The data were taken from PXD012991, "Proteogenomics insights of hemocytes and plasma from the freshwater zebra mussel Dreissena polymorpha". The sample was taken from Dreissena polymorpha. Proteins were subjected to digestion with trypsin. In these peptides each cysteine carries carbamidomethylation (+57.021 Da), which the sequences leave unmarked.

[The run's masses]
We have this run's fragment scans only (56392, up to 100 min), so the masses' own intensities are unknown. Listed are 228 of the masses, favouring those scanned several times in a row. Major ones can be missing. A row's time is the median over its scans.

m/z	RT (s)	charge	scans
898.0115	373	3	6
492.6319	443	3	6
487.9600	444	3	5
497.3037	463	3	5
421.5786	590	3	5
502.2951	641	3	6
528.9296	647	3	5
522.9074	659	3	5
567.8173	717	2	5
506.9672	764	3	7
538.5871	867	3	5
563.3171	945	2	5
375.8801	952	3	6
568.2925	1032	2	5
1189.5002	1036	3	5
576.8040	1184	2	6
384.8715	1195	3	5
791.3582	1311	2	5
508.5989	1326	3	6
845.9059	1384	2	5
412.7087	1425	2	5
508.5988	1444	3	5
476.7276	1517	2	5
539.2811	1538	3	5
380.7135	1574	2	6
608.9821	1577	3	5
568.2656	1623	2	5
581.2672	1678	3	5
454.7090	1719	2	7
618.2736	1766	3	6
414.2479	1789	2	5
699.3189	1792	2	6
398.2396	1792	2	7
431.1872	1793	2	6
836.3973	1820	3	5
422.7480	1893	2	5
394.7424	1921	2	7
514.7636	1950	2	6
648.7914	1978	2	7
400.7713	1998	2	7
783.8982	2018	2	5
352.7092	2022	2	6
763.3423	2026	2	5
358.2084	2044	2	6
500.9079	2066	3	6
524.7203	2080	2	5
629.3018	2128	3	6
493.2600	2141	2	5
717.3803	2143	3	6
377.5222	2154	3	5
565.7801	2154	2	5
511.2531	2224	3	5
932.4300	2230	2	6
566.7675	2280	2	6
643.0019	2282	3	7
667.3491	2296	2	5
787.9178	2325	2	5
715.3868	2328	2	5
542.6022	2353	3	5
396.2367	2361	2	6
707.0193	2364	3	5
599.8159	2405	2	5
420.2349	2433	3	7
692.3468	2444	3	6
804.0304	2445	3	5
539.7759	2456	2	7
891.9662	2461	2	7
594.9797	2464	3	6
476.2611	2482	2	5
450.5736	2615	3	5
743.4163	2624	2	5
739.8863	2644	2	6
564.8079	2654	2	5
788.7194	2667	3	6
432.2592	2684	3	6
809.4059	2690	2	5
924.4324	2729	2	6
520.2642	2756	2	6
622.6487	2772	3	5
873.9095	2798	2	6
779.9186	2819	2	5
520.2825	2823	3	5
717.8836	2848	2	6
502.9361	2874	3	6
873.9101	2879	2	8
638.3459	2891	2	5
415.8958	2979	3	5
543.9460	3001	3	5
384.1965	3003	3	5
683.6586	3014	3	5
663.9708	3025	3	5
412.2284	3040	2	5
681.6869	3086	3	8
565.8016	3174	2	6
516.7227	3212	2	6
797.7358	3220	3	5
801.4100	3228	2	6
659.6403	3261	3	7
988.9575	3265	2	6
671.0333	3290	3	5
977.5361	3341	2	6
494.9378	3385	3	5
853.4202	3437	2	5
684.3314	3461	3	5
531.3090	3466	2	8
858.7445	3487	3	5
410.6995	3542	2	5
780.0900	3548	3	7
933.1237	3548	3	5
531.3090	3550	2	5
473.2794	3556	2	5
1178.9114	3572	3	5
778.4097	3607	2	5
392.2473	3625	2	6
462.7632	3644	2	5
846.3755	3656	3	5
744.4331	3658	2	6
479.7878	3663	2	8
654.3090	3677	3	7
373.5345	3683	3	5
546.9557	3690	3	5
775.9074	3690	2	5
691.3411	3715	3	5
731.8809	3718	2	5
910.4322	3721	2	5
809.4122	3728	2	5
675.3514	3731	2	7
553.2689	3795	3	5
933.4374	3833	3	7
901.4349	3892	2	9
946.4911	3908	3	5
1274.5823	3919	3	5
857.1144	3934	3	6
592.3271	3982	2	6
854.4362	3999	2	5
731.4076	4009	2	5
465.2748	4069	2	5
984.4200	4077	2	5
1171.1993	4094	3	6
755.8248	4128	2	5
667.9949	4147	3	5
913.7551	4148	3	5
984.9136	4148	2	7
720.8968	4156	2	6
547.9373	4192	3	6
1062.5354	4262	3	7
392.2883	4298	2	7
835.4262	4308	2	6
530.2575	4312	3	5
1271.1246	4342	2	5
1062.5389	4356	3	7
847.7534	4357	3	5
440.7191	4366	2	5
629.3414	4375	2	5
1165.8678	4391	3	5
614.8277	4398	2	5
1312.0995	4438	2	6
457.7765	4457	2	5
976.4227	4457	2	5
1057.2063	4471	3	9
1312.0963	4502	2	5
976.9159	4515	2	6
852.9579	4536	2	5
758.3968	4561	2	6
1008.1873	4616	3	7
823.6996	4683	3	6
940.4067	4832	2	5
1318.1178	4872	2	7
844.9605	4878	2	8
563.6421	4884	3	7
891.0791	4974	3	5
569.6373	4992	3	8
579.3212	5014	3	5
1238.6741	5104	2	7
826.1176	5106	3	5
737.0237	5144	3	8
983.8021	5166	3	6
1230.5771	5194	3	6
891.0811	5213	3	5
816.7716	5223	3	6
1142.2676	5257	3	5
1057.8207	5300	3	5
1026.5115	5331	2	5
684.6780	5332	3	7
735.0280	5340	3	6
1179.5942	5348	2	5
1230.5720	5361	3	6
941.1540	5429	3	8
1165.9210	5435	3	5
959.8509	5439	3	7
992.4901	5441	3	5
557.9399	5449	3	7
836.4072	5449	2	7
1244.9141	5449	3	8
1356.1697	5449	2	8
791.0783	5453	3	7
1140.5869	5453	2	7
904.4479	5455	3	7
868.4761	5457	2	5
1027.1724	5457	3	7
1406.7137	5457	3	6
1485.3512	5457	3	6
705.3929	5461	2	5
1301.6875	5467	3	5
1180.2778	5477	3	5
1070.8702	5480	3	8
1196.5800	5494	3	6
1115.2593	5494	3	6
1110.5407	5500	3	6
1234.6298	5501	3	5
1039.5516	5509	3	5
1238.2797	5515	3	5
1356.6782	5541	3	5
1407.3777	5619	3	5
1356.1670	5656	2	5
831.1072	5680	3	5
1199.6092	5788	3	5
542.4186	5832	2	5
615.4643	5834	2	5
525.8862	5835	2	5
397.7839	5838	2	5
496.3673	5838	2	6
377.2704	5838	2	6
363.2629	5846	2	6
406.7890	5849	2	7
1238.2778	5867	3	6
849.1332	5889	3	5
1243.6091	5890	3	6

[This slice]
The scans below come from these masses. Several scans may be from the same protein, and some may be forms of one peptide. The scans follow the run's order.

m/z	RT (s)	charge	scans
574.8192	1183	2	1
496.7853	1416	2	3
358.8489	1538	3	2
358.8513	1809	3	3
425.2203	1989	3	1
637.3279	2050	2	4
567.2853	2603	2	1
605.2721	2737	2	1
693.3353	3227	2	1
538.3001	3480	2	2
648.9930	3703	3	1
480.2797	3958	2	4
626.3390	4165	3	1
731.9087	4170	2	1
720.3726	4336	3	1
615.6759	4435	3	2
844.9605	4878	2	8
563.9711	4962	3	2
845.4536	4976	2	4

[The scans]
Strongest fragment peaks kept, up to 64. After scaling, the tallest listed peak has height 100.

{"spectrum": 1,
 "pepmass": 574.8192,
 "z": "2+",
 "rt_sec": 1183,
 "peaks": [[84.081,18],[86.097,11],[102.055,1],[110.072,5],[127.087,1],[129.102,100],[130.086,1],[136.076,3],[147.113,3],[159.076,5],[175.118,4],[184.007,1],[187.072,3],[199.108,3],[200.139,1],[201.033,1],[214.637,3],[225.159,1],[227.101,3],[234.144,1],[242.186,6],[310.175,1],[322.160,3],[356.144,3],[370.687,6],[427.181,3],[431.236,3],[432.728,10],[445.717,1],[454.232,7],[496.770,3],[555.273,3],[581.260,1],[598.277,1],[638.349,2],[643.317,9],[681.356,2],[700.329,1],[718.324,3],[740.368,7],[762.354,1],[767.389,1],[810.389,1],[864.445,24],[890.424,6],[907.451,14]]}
Marked peaks: Imm-K-NH3 84.08, Imm-L/I 86.10, Imm-E 102.06, y1-H2O 129.10, y1-NH3 130.09, Imm-Y 136.08, y1 147.11, b2-NH3 225.16, b2 242.19, y2 310.18, y7-NH3++ 445.72, y7++ 454.23, y5 681.36, y7-NH3 890.42, y7 907.45
Candidates:
- IKPEEAK(+43.01)YK [0.80]
Source protein: 40S ribosomal protein S4 (DPMN_049234, A0A9D4HLY9), if the peptide is right

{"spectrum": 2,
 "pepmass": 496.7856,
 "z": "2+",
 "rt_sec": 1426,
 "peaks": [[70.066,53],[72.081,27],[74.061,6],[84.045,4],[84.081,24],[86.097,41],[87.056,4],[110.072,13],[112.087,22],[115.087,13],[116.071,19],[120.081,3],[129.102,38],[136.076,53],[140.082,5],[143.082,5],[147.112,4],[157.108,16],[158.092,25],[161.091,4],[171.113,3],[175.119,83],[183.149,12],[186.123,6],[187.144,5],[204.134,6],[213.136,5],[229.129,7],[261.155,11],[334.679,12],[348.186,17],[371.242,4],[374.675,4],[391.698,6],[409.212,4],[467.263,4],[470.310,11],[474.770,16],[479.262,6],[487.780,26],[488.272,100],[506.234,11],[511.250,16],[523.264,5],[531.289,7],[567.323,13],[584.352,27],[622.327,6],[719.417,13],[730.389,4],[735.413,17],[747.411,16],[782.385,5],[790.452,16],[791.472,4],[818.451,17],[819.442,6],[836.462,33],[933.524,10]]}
Marked peaks: Imm-V 72.08, Imm-T 74.06, Imm-L/I 86.10, Imm-N 87.06, Imm-R-NH3 112.09, Imm-Y 136.08, y1-H2O 157.11, y1-NH3 158.09, y1 175.12, y2-NH3 229.13, b3 371.24, y3 409.21, b4 470.31, precursor-H2O++ 487.78, precursor-NH3++ 488.27, y4-NH3 506.23, y4 523.26, b5-NH3 567.32, b5 584.35, y5 622.33, a6 719.42, b6-NH3 730.39, y6 735.41, b6 747.41, a7 790.45, b7 818.45, y7-NH3 819.44, y7 836.46
Candidates:
- RTLVNYAR [0.99]
Source protein: Uncharacterized protein (DPMN_037633, A0A9D4MFQ2)

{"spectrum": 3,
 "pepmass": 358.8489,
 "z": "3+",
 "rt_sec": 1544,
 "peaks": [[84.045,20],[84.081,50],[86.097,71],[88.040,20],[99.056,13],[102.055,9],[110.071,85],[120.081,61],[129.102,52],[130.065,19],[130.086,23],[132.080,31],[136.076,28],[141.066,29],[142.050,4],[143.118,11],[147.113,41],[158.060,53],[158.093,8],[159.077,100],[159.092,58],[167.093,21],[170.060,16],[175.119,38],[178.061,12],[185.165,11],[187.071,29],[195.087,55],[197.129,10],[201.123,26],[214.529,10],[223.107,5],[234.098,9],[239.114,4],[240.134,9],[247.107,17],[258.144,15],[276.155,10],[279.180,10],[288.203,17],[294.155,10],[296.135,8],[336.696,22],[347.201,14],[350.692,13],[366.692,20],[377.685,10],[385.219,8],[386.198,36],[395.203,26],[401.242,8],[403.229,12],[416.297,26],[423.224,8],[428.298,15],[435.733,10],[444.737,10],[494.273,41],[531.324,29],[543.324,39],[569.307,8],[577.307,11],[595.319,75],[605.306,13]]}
Marked peaks: a1 88.04, Imm-H 110.07, Imm-F 120.08, y1-NH3 158.09, a2 159.08, y1 175.12, b2 187.07, a3 258.14, int VGH 294.16, int GHT 296.14, y3 347.20, y6++ 366.69, y7-H2O++ 386.20, y7++ 395.20, y8-H2O++ 435.73, y8++ 444.74, y4 494.27, y5-H2O 577.31, y5 595.32
Candidates:
- DAVGHTFATR [0.99]
Source protein: 40S ribosomal protein S4 (DPMN_049234, A0A9D4HLY9)

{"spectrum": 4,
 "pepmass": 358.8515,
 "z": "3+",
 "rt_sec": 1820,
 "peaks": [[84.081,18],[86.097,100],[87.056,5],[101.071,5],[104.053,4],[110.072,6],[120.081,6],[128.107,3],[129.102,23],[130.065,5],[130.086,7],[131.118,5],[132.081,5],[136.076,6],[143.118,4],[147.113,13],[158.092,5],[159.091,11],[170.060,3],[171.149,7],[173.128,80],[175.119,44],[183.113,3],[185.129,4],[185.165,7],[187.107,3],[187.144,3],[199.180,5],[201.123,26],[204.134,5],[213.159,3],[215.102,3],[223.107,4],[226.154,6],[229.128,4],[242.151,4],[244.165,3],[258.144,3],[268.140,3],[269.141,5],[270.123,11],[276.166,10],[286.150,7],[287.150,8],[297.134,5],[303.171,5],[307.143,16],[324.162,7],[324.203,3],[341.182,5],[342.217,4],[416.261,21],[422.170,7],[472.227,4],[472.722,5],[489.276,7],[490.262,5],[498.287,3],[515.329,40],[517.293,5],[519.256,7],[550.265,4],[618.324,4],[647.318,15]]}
Marked peaks: Imm-K-NH3 84.08, Imm-L/I 86.10, Imm-Q 101.07, y1-H2O 129.10, y1-NH3 130.09, y1 147.11, Imm-W 159.09, b2 242.15, y2 307.14, y5++ 324.16, int PKD 341.18, y3 422.17, y7-H2O++ 472.23, y7-NH3++ 472.72, y4 550.27, y5 647.32
Candidates:
- LQWPKDCK [0.99]
Source protein: Uncharacterized protein (DPMN_037633, A0A9D4MFQ2)

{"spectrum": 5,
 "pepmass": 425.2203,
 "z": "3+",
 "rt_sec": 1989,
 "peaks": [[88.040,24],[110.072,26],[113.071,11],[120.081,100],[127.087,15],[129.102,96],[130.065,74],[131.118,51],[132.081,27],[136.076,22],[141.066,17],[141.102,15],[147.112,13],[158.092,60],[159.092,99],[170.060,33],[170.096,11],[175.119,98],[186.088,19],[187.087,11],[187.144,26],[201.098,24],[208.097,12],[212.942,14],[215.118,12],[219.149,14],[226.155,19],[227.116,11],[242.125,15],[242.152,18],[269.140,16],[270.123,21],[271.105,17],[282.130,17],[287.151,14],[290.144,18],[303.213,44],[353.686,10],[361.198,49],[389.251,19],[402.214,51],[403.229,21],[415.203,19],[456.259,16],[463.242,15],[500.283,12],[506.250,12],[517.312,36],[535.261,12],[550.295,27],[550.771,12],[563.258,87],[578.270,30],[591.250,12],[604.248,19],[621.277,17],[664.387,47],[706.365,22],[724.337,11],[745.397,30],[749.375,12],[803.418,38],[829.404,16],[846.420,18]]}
Marked peaks: no ion series assigned
Candidates: no peptide assigned

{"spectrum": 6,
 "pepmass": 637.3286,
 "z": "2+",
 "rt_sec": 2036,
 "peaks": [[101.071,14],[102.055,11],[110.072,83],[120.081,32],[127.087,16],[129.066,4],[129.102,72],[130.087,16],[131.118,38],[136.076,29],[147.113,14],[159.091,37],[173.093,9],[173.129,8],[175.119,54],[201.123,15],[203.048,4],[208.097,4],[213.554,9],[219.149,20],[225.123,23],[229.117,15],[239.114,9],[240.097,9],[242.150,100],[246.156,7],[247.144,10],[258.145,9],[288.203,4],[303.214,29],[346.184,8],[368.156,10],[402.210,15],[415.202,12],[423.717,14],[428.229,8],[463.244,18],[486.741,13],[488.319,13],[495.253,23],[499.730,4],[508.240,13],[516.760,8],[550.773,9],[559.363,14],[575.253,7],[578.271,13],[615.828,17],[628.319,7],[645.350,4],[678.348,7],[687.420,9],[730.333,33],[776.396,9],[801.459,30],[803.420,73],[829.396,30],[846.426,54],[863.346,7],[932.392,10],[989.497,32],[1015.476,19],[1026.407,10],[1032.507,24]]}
Compared with scan 4, this peptide measures about 199.11 Da heavier. Shared peaks include scan 4's b2. Moved by the same mass, divided by the ion's charge: that scan's y5 to 846.43 (y6 here), y5++ to 423.72 (y6++ here).
Marked peaks: Imm-Q 101.07, Imm-W 159.09, y1 175.12, b2-NH3 225.12, b2 242.15, y2 303.21, y6-NH3++ 415.20, y6++ 423.72, b3 428.23, y3 463.24, y7-NH3++ 508.24, y7++ 516.76, y4 578.27, precursor-H2O++ 628.32, y6-NH3 829.40, y6 846.43, y7-NH3 1015.48, y7 1032.51
Candidates:
- LQWPK(+43.01)DCKR [0.90]
Source protein: Uncharacterized protein (DPMN_037633, A0A9D4MFQ2)

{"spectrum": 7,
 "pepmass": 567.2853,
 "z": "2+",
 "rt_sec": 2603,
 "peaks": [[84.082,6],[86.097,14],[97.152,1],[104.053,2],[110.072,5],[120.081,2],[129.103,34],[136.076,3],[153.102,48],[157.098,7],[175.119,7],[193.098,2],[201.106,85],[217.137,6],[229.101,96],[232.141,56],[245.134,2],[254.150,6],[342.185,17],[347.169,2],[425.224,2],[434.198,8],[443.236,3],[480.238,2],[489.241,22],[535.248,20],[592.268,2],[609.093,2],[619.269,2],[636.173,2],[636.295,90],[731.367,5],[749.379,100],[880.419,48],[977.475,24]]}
Marked peaks: Imm-L/I 86.10, Imm-M 104.05, a2 129.10, b2 157.10, y1 175.12, int PM-CO 201.11, int MI-CO 217.14, int PM 229.10, y2 232.14, int MI 245.13, b3 254.15, int PMI 342.19, y3 347.17, y4 434.20, int PMIT 443.24, y9-H2O++ 480.24, y9++ 489.24, y5 535.25, y6-NH3 619.27, y6 636.30, y7-H2O 731.37, y7 749.38, y8 880.42, y9 977.48
Candidates:
- GVPMITTSDGR [0.99]
Source protein: 40S ribosomal protein S4 (DPMN_049234, A0A9D4HLY9)

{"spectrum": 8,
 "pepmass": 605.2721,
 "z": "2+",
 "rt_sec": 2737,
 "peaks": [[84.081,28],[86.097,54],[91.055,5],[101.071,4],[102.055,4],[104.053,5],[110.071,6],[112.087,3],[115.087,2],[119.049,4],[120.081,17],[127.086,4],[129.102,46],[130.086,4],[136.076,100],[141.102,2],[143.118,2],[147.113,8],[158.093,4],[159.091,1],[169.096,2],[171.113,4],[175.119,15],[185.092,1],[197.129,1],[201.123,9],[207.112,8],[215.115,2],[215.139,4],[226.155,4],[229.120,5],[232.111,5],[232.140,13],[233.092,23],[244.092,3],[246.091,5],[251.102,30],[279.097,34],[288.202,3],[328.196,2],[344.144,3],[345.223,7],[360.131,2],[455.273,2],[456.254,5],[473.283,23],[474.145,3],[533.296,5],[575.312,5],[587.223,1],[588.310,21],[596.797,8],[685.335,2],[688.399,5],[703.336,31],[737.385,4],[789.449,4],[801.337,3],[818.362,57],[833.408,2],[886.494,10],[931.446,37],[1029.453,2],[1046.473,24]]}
Marked peaks: Imm-L/I 86.10, Imm-Q 101.07, Imm-R-NH3 112.09, Imm-Y 136.08, int LG-CO 143.12, y1-NH3 158.09, int LG 171.11, y1 175.12, int DI-CO 201.12, y2-NH3 215.12, int DI 229.12, y2 232.14, int DQ 244.09, a2 251.10, b2 279.10, y3-NH3 328.20, int DID 344.14, y3 345.22, y4-H2O 455.27, y4-NH3 456.25, y4 473.28, int DDDQ 474.15, y5 588.31, y6 703.34, y7-NH3 801.34, y7 818.36, y8 931.45, y9-NH3 1029.45, y9 1046.47
Candidates:
- YDIDDDQLGR [0.99]
Source protein: Uncharacterized protein (DPMN_037633, A0A9D4MFQ2)

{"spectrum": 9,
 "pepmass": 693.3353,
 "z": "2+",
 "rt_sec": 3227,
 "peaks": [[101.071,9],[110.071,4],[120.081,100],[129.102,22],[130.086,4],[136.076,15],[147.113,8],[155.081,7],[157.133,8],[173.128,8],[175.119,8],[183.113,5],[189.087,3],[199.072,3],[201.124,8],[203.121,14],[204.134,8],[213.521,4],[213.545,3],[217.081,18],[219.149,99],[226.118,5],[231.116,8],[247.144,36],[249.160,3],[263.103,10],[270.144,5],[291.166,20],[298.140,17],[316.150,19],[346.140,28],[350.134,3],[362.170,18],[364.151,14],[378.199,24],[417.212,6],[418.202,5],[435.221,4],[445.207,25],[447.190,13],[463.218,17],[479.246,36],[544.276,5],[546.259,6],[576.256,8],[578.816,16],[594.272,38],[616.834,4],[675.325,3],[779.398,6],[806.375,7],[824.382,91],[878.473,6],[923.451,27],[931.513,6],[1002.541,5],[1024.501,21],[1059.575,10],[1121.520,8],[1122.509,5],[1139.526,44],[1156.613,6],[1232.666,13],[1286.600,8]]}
Marked peaks: Imm-F 120.08, y1-H2O 129.10, y1-NH3 130.09, y1 147.11, int TV-CO 173.13, int TV-H2O 183.11, int TS 189.09, int DT-H2O 199.07, int TV 201.12, y2 204.13, int DT 217.08, a2 219.15, b2 247.14, int FD 263.10, y3 291.17, int DTV-H2O 298.14, int DTV 316.15, int MVD 346.14, b3 362.17, int FDT 364.15, y4 378.20, a4 435.22, b4-H2O 445.21, int DTVM 447.19, b4 463.22, y5 479.25, b5-H2O 544.28, y6-H2O 576.26, y6 594.27, y8-H2O 806.38, y8 824.38, y9 923.45, y10 1024.50, y11-H2O 1121.52, y11 1139.53, y12 1286.60
Candidates:
- VFDTVMVDTSSGK [0.99]
Source protein: 40S ribosomal protein S4 (DPMN_049234, A0A9D4HLY9)
Probable co-eluting peptide: MVPGAGATEIELAK [z=2] - b2 231.12, y9 931.51, y10 1002.54, y11 1059.58, y12 1156.61

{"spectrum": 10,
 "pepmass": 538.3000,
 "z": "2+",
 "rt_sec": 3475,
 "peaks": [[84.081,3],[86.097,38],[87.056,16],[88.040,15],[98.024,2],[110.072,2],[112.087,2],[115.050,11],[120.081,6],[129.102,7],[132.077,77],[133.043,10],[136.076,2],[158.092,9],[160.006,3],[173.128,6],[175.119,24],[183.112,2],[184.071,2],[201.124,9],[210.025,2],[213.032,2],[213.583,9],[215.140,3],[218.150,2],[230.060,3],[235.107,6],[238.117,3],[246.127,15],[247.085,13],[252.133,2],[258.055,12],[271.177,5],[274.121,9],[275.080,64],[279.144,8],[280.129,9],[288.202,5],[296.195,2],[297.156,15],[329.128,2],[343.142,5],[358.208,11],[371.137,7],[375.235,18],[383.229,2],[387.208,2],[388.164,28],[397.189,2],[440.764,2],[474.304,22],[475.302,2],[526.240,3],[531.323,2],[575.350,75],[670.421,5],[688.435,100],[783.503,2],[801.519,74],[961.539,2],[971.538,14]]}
Marked peaks: Imm-L/I 86.10, a1 87.06, Imm-R-NH3 112.09, Imm-C(cam) 133.04, y1-NH3 158.09, int TV-CO 173.13, y1 175.12, int TV-H2O 183.11, int TV 201.12, int LT 215.14, int CL-CO 246.13, a2 247.09, b2-NH3 258.06, y2-NH3 271.18, int CL 274.12, b2 275.08, y2 288.20, y3-NH3 358.21, b3-NH3 371.14, y3 375.24, int CLL 387.21, b3 388.16, y4 474.30, y5 575.35, y6-H2O 670.42, y6 688.44, y7-H2O 783.50, y7 801.52
Candidates:
- NCLLTVSIR [0.99]
Source protein: a variant or close relative of Uncharacterized protein (DPMN_037633, A0A9D4MFQ2)

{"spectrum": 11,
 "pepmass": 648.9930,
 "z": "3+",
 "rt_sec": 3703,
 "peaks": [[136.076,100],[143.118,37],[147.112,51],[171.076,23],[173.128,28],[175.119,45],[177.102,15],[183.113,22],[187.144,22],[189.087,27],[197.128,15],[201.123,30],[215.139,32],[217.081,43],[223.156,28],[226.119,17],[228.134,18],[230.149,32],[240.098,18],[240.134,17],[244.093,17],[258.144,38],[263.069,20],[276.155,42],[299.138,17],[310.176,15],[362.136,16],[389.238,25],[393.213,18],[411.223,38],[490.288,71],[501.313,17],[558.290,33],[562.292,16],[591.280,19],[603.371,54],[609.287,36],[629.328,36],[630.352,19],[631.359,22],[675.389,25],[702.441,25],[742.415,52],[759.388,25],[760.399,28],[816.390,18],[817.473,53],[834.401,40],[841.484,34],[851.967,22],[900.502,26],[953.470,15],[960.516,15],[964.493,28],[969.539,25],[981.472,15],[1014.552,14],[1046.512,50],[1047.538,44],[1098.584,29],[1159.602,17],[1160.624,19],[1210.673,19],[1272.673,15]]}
Marked peaks: Imm-Y 136.08, y1 147.11, a2 189.09, b2 217.08, int PAG 226.12, y2-H2O 258.14, y2 276.16, int M(+15.99)DV 362.14, y3 389.24, int TKY 393.21, y4 490.29, b5-H2O 591.28, y5 603.37, b5 609.29, y6 702.44, b8-H2O 816.39, y7 817.47, b8 834.40, y8-CH4SO 900.50, a9 953.47, y8 964.49, b9 981.47
Candidates:
- TDTKYPAGFM(+15.99)DVITIEK [0.99]
Source protein: 40S ribosomal protein S4 (DPMN_049234, A0A9D4HLY9)
Probable co-eluting peptide: VTEQVLAFTYK [z=2] - b2 201.12, y2 310.18, y3 411.22, y4 558.29, y5 629.33, y6 742.42, y7 841.48, y8 969.54, y9 1098.58

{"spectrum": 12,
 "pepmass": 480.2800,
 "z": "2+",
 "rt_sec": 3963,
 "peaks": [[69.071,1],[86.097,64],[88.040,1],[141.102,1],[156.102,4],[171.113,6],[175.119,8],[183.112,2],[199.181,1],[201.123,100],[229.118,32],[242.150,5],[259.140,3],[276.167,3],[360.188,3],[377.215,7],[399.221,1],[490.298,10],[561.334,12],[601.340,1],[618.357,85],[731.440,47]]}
Marked peaks: Imm-L/I 86.10, a1 88.04, int IG 171.11, y1 175.12, a2 201.12, b2 229.12, int IGA 242.15, y2-NH3 259.14, y2 276.17, y3-NH3 360.19, y3 377.22, b4 399.22, y4 490.30, y5 561.33, y6 618.36, y7 731.44
Candidates:
- DIIGALTTR [0.99]
Source protein: Uncharacterized protein (DPMN_037633, A0A9D4MFQ2)

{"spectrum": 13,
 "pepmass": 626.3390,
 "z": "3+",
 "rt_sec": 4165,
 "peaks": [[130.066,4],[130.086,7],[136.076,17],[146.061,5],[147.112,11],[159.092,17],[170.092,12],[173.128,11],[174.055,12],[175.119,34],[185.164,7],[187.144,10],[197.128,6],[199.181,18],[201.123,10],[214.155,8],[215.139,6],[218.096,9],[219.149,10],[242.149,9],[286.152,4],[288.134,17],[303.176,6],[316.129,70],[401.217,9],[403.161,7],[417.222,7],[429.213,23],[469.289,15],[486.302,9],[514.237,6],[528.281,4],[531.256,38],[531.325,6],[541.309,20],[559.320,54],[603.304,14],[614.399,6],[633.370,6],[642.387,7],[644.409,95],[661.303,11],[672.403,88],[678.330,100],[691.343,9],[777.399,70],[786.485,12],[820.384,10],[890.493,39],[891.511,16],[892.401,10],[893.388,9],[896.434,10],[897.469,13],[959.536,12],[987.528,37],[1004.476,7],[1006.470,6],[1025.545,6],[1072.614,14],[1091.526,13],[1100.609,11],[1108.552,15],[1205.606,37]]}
Marked peaks: Imm-W 159.09, int SI-CO 173.13, y1 175.12, int TI-CO 187.14, int TI-H2O 197.13, int SI 201.12, int TI 215.14, y2-NH3 286.15, int PW(+31.99)-CO 288.13, y2 303.18, int PW(+31.99) 316.13, y3 417.22, int IPW(+31.99) 429.21, y4-NH3 514.24, int PW(+31.99)IV 528.28, a5 531.33, b5-H2O 541.31, b5 559.32, y9++ 603.30, a6 644.41, y5-NH3 661.30, b6 672.40, y5 678.33, y6 777.40, a8 959.54, b8 987.53, a9 1072.61, y8-NH3 1091.53, b9 1100.61, y8 1108.55, y9 1205.61
Candidates:
- RTITSIPW(+31.99)IVFNNQR [0.90]
Source protein: Uncharacterized protein (DPMN_037633, A0A9D4MFQ2)

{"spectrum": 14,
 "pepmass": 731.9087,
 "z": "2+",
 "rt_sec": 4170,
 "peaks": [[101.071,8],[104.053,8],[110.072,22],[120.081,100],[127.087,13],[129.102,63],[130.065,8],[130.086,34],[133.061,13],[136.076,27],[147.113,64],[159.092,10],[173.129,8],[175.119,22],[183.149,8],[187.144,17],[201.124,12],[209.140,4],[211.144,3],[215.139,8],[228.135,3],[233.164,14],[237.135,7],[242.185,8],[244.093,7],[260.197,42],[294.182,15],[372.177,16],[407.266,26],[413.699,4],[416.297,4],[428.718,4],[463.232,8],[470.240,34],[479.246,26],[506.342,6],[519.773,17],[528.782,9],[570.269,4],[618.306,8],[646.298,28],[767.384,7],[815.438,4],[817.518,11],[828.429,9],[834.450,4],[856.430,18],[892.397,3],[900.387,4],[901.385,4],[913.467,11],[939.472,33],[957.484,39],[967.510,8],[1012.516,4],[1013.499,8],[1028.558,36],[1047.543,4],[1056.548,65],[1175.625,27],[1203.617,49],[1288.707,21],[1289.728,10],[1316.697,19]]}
Marked peaks: Imm-F 120.08, y1-H2O 129.10, y1-NH3 130.09, y1 147.11, int TV-CO 173.13, int LP-CO 183.15, int LT-CO 187.14, int TV 201.12, int LP 211.14, int LT 215.14, y2-H2O 242.19, y2 260.20, b6++ 372.18, y3 407.27, b7++ 428.72, b8-H2O++ 470.24, b8++ 479.25, b9-H2O++ 519.77, b9++ 528.78, a5 618.31, b5 646.30, y7 817.52, b7 856.43, b8-H2O 939.47, b8 957.48, a9 1028.56, b9 1056.55, a10 1175.63, b10 1203.62, a11 1288.71, b11 1316.70
Candidates:
- SRECLPLTVFLK [0.98]
Source protein: 40S ribosomal protein S4 (DPMN_049234, A0A9D4HLY9)

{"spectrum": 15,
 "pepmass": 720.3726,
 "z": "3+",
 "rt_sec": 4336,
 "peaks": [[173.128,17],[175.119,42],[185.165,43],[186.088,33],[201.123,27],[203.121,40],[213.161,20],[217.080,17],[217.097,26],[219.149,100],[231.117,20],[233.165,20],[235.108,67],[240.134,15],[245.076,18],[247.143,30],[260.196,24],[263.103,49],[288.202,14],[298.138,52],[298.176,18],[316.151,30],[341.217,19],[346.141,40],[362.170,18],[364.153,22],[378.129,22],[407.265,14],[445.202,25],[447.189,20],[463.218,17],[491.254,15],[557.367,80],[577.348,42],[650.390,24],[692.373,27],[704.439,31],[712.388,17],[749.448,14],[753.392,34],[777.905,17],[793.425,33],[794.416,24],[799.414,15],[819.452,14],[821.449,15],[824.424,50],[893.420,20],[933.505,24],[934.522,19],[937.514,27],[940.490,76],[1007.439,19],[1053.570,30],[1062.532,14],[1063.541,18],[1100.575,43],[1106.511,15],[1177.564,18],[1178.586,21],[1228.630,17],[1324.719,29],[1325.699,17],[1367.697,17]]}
Marked peaks: no ion series assigned
Candidates: unassigned

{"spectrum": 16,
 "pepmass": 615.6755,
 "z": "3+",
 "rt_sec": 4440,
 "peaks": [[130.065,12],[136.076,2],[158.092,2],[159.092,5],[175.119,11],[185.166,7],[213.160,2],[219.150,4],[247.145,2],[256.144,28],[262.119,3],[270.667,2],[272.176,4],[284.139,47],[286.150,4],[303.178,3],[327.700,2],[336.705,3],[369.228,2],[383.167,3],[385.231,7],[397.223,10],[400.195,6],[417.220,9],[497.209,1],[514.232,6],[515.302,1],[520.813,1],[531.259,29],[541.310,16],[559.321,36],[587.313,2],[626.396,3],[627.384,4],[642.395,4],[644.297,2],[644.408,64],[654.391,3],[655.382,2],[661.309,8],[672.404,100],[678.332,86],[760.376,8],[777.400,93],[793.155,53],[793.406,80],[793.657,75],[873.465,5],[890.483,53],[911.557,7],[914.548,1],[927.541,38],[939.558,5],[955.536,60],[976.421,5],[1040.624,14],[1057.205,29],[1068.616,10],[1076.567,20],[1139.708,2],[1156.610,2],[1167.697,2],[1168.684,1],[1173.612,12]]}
Relative to scan 13, this peptide measures about 31.99 Da lighter. The peaks in common include scan 13's b5, b6, y1, y2, y3, y5 and y6. Moved by the same mass, divided by the ion's charge: that scan's b8 to 955.54, b9 to 1068.62, y8 to 1076.57, y9 to 1173.61, y9++ to 587.31.
Marked peaks: y1-NH3 158.09, Imm-W 159.09, y1 175.12, int IV-CO 185.17, int IV 213.16, int VF-CO 219.15, int VF 247.15, int PW-CO 256.14, int FN 262.12, int PW 284.14, y2-NH3 286.15, y2 303.18, b6-H2O++ 327.70, b6++ 336.71, b7++ 385.23, int IPW 397.22, y3-NH3 400.20, y3 417.22, y4-NH3 514.23, y4 531.26, b5-H2O 541.31, b5 559.32, y9++ 587.31, a6 644.41, b6-H2O 654.39, b6-NH3 655.38, y5-NH3 661.31, b6 672.40, y5 678.33, y6-NH3 760.38, y6 777.40, y7-NH3 873.47, y7 890.48, a8 927.54, b8 955.54, a9 1040.62, b9 1068.62, y8 1076.57, b10 1167.70, y9 1173.61
Candidates:
- RTITSIPWIVFNNQR [0.99]
Source protein: Uncharacterized protein (DPMN_037633, A0A9D4MFQ2)

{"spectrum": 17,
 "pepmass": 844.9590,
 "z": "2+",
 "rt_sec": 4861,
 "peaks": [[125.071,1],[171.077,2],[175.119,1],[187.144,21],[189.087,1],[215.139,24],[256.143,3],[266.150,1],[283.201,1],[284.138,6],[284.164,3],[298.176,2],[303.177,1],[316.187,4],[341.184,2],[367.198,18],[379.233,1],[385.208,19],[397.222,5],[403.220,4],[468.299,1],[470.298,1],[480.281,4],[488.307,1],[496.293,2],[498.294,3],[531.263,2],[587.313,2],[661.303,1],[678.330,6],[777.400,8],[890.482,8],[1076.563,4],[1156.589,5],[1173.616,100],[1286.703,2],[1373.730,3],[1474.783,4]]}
Compared with scan 16, this peptide measures about 156.10 Da lighter. The peaks in common include scan 16's y2, y4, y5, y6, y7, y8, y9 and y9++. Shifted by that mass: that scan's b5 to 403.22 (b4 here).
Marked peaks: int TS-H2O 171.08, y1 175.12, a2 187.14, int TS 189.09, b2 215.14, int PW-CO 256.14, int PW 284.14, b3-H2O 298.18, y2 303.18, b3 316.19, b4-H2O 385.21, int IPW 397.22, b4 403.22, int PWIV 496.29, b5-H2O 498.29, y4 531.26, y9++ 587.31, y5-NH3 661.30, y5 678.33, y6 777.40, y7 890.48, y8 1076.56, y9-NH3 1156.59, y9 1173.62, y10 1286.70, y11 1373.73, y12 1474.78
Candidates:
- TITSIPWIVFNNQR [0.99]
Source protein: Uncharacterized protein (DPMN_037633, A0A9D4MFQ2)

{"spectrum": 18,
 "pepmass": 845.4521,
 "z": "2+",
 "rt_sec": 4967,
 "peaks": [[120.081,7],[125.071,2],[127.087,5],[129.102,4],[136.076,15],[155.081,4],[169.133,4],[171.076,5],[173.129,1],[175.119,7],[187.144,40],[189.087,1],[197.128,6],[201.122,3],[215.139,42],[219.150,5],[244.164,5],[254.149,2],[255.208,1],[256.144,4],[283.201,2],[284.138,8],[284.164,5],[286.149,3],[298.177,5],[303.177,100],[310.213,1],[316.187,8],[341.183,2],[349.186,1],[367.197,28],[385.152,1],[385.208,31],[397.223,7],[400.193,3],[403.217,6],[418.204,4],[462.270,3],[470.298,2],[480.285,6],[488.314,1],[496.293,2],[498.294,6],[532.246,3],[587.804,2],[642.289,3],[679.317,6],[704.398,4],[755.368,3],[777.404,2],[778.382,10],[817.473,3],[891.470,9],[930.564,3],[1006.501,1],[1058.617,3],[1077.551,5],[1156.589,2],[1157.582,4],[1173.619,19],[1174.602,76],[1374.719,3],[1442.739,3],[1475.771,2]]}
Against scan 17, this peptide measures about 0.99 Da heavier. Recurring here: scan 17's b2, b3, b4, y1 and y2. Moved by the same mass: scan 17's y4 to 532.25, y5 to 679.32, y6 to 778.38, y7 to 891.47, y8 to 1077.55.
Marked peaks: Imm-F 120.08, int TS-H2O 171.08, int SI-CO 173.13, y1 175.12, a2 187.14, int TS 189.09, b2-H2O 197.13, int SI 201.12, b2 215.14, int PW-CO 256.14, int PW 284.14, y2-NH3 286.15, b3-H2O 298.18, y2 303.18, b3 316.19, b4-H2O 385.21, int IPW 397.22, y3-H2O 400.19, b4 403.22, y3 418.20, int PWIV 496.29, b5-H2O 498.29, y4 532.25, y9++ 587.80, y5 679.32, y6 778.38, y7 891.47, y8 1077.55, y9-NH3 1157.58, y9 1174.60, y11 1374.72, y12 1475.77
Candidates:
- TITSIPWIVFNN(+0.98)QR [0.99]
Source protein: Uncharacterized protein (DPMN_037633, A0A9D4MFQ2)

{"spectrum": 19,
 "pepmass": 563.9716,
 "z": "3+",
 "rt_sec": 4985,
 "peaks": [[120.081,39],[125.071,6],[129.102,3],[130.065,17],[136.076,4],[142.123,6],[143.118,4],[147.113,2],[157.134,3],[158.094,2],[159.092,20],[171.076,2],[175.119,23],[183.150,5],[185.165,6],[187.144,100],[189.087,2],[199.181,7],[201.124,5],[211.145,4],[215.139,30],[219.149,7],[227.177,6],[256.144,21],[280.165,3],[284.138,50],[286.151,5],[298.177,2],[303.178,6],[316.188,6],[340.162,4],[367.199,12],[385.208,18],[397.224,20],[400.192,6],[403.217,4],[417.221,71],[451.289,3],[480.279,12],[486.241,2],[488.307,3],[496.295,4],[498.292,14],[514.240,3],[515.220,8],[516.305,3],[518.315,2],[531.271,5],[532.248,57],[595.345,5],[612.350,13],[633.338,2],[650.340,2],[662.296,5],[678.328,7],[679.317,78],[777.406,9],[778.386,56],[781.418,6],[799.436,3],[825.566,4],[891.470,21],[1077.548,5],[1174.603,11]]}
Same neutral mass as scan 18, at another charge and at about the same time. A modification may sit on another residue here, which would move the fragments between the two sites. Recurring here: that scan's y1, y2, y4, y5, y6, y7, y8 and y9.
Marked peaks: Imm-F 120.08, y1-NH3 158.09, Imm-W 159.09, int TS-H2O 171.08, y1 175.12, int IP-CO 183.15, a2 187.14, int TS 189.09, int SI 201.12, int IP 211.15, b2 215.14, int PW-CO 256.14, int PW 284.14, y2-NH3 286.15, b3-H2O 298.18, y2 303.18, b3 316.19, y5++ 340.16, b4-H2O 385.21, int IPW 397.22, y3-NH3 400.19, b4 403.22, y3 417.22, a5 488.31, int PWIV 496.30, b5-H2O 498.29, y4-H2O 514.24, y4-NH3 515.22, b5 516.31, y4 532.25, b6-H2O 595.35, y5-NH3 662.30, y5 679.32, y6 778.39, b7 799.44, y7 891.47, y8 1077.55, y9 1174.60
Candidates:
- TITSIPWIVFN(+0.98)NQR [0.99]
Source protein: Uncharacterized protein (DPMN_037633, A0A9D4MFQ2)

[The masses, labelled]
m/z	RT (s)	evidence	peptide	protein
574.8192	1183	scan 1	IKPEEAK(+43.01)YK (uncertain)	40S ribosomal protein S4 (A0A9D4HLY9), if the peptide is right
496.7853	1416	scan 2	RTLVNYAR	Uncharacterized protein (A0A9D4MFQ2)
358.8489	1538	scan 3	DAVGHTFATR	40S ribosomal protein S4 (A0A9D4HLY9)
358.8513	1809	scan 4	LQWPKDCK	Uncharacterized protein (A0A9D4MFQ2)
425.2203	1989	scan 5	unlabelled	-
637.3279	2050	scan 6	LQWPK(+43.01)DCKR	Uncharacterized protein (A0A9D4MFQ2)
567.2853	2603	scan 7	GVPMITTSDGR	40S ribosomal protein S4 (A0A9D4HLY9)
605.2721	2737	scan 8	YDIDDDQLGR	Uncharacterized protein (A0A9D4MFQ2)
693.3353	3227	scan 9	VFDTVMVDTSSGK	40S ribosomal protein S4 (A0A9D4HLY9)
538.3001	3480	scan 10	NCLLTVSIR	a variant or close relative of Uncharacterized protein (A0A9D4MFQ2)
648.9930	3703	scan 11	TDTKYPAGFM(+15.99)DVITIEK	40S ribosomal protein S4 (A0A9D4HLY9)
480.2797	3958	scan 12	DIIGALTTR	Uncharacterized protein (A0A9D4MFQ2)
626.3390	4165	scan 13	RTITSIPW(+31.99)IVFNNQR	Uncharacterized protein (A0A9D4MFQ2)
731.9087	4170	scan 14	SRECLPLTVFLK	40S ribosomal protein S4 (A0A9D4HLY9)
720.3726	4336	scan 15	unlabelled	-
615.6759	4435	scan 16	RTITSIPWIVFNNQR	Uncharacterized protein (A0A9D4MFQ2)
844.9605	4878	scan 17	TITSIPWIVFNNQR	Uncharacterized protein (A0A9D4MFQ2)
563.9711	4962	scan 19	TITSIPWIVFN(+0.98)NQR	Uncharacterized protein (A0A9D4MFQ2)
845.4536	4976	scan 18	TITSIPWIVFNN(+0.98)QR	Uncharacterized protein (A0A9D4MFQ2)

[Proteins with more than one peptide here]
- Scans 2, 4, 6, 8, 10, 12, 13, 16, 17, 18 and 19: 8 peptides of Uncharacterized protein (DPMN_037633, A0A9D4MFQ2) or of its close relatives.
- Scans 3, 7, 9, 11 and 14: 5 peptides of 40S ribosomal protein S4 (DPMN_049234, A0A9D4HLY9). These scans cover residues 39-50, 79-95, 136-146, 157-169 and 213-222 of its 262 residues. Scan 1 may belong here too.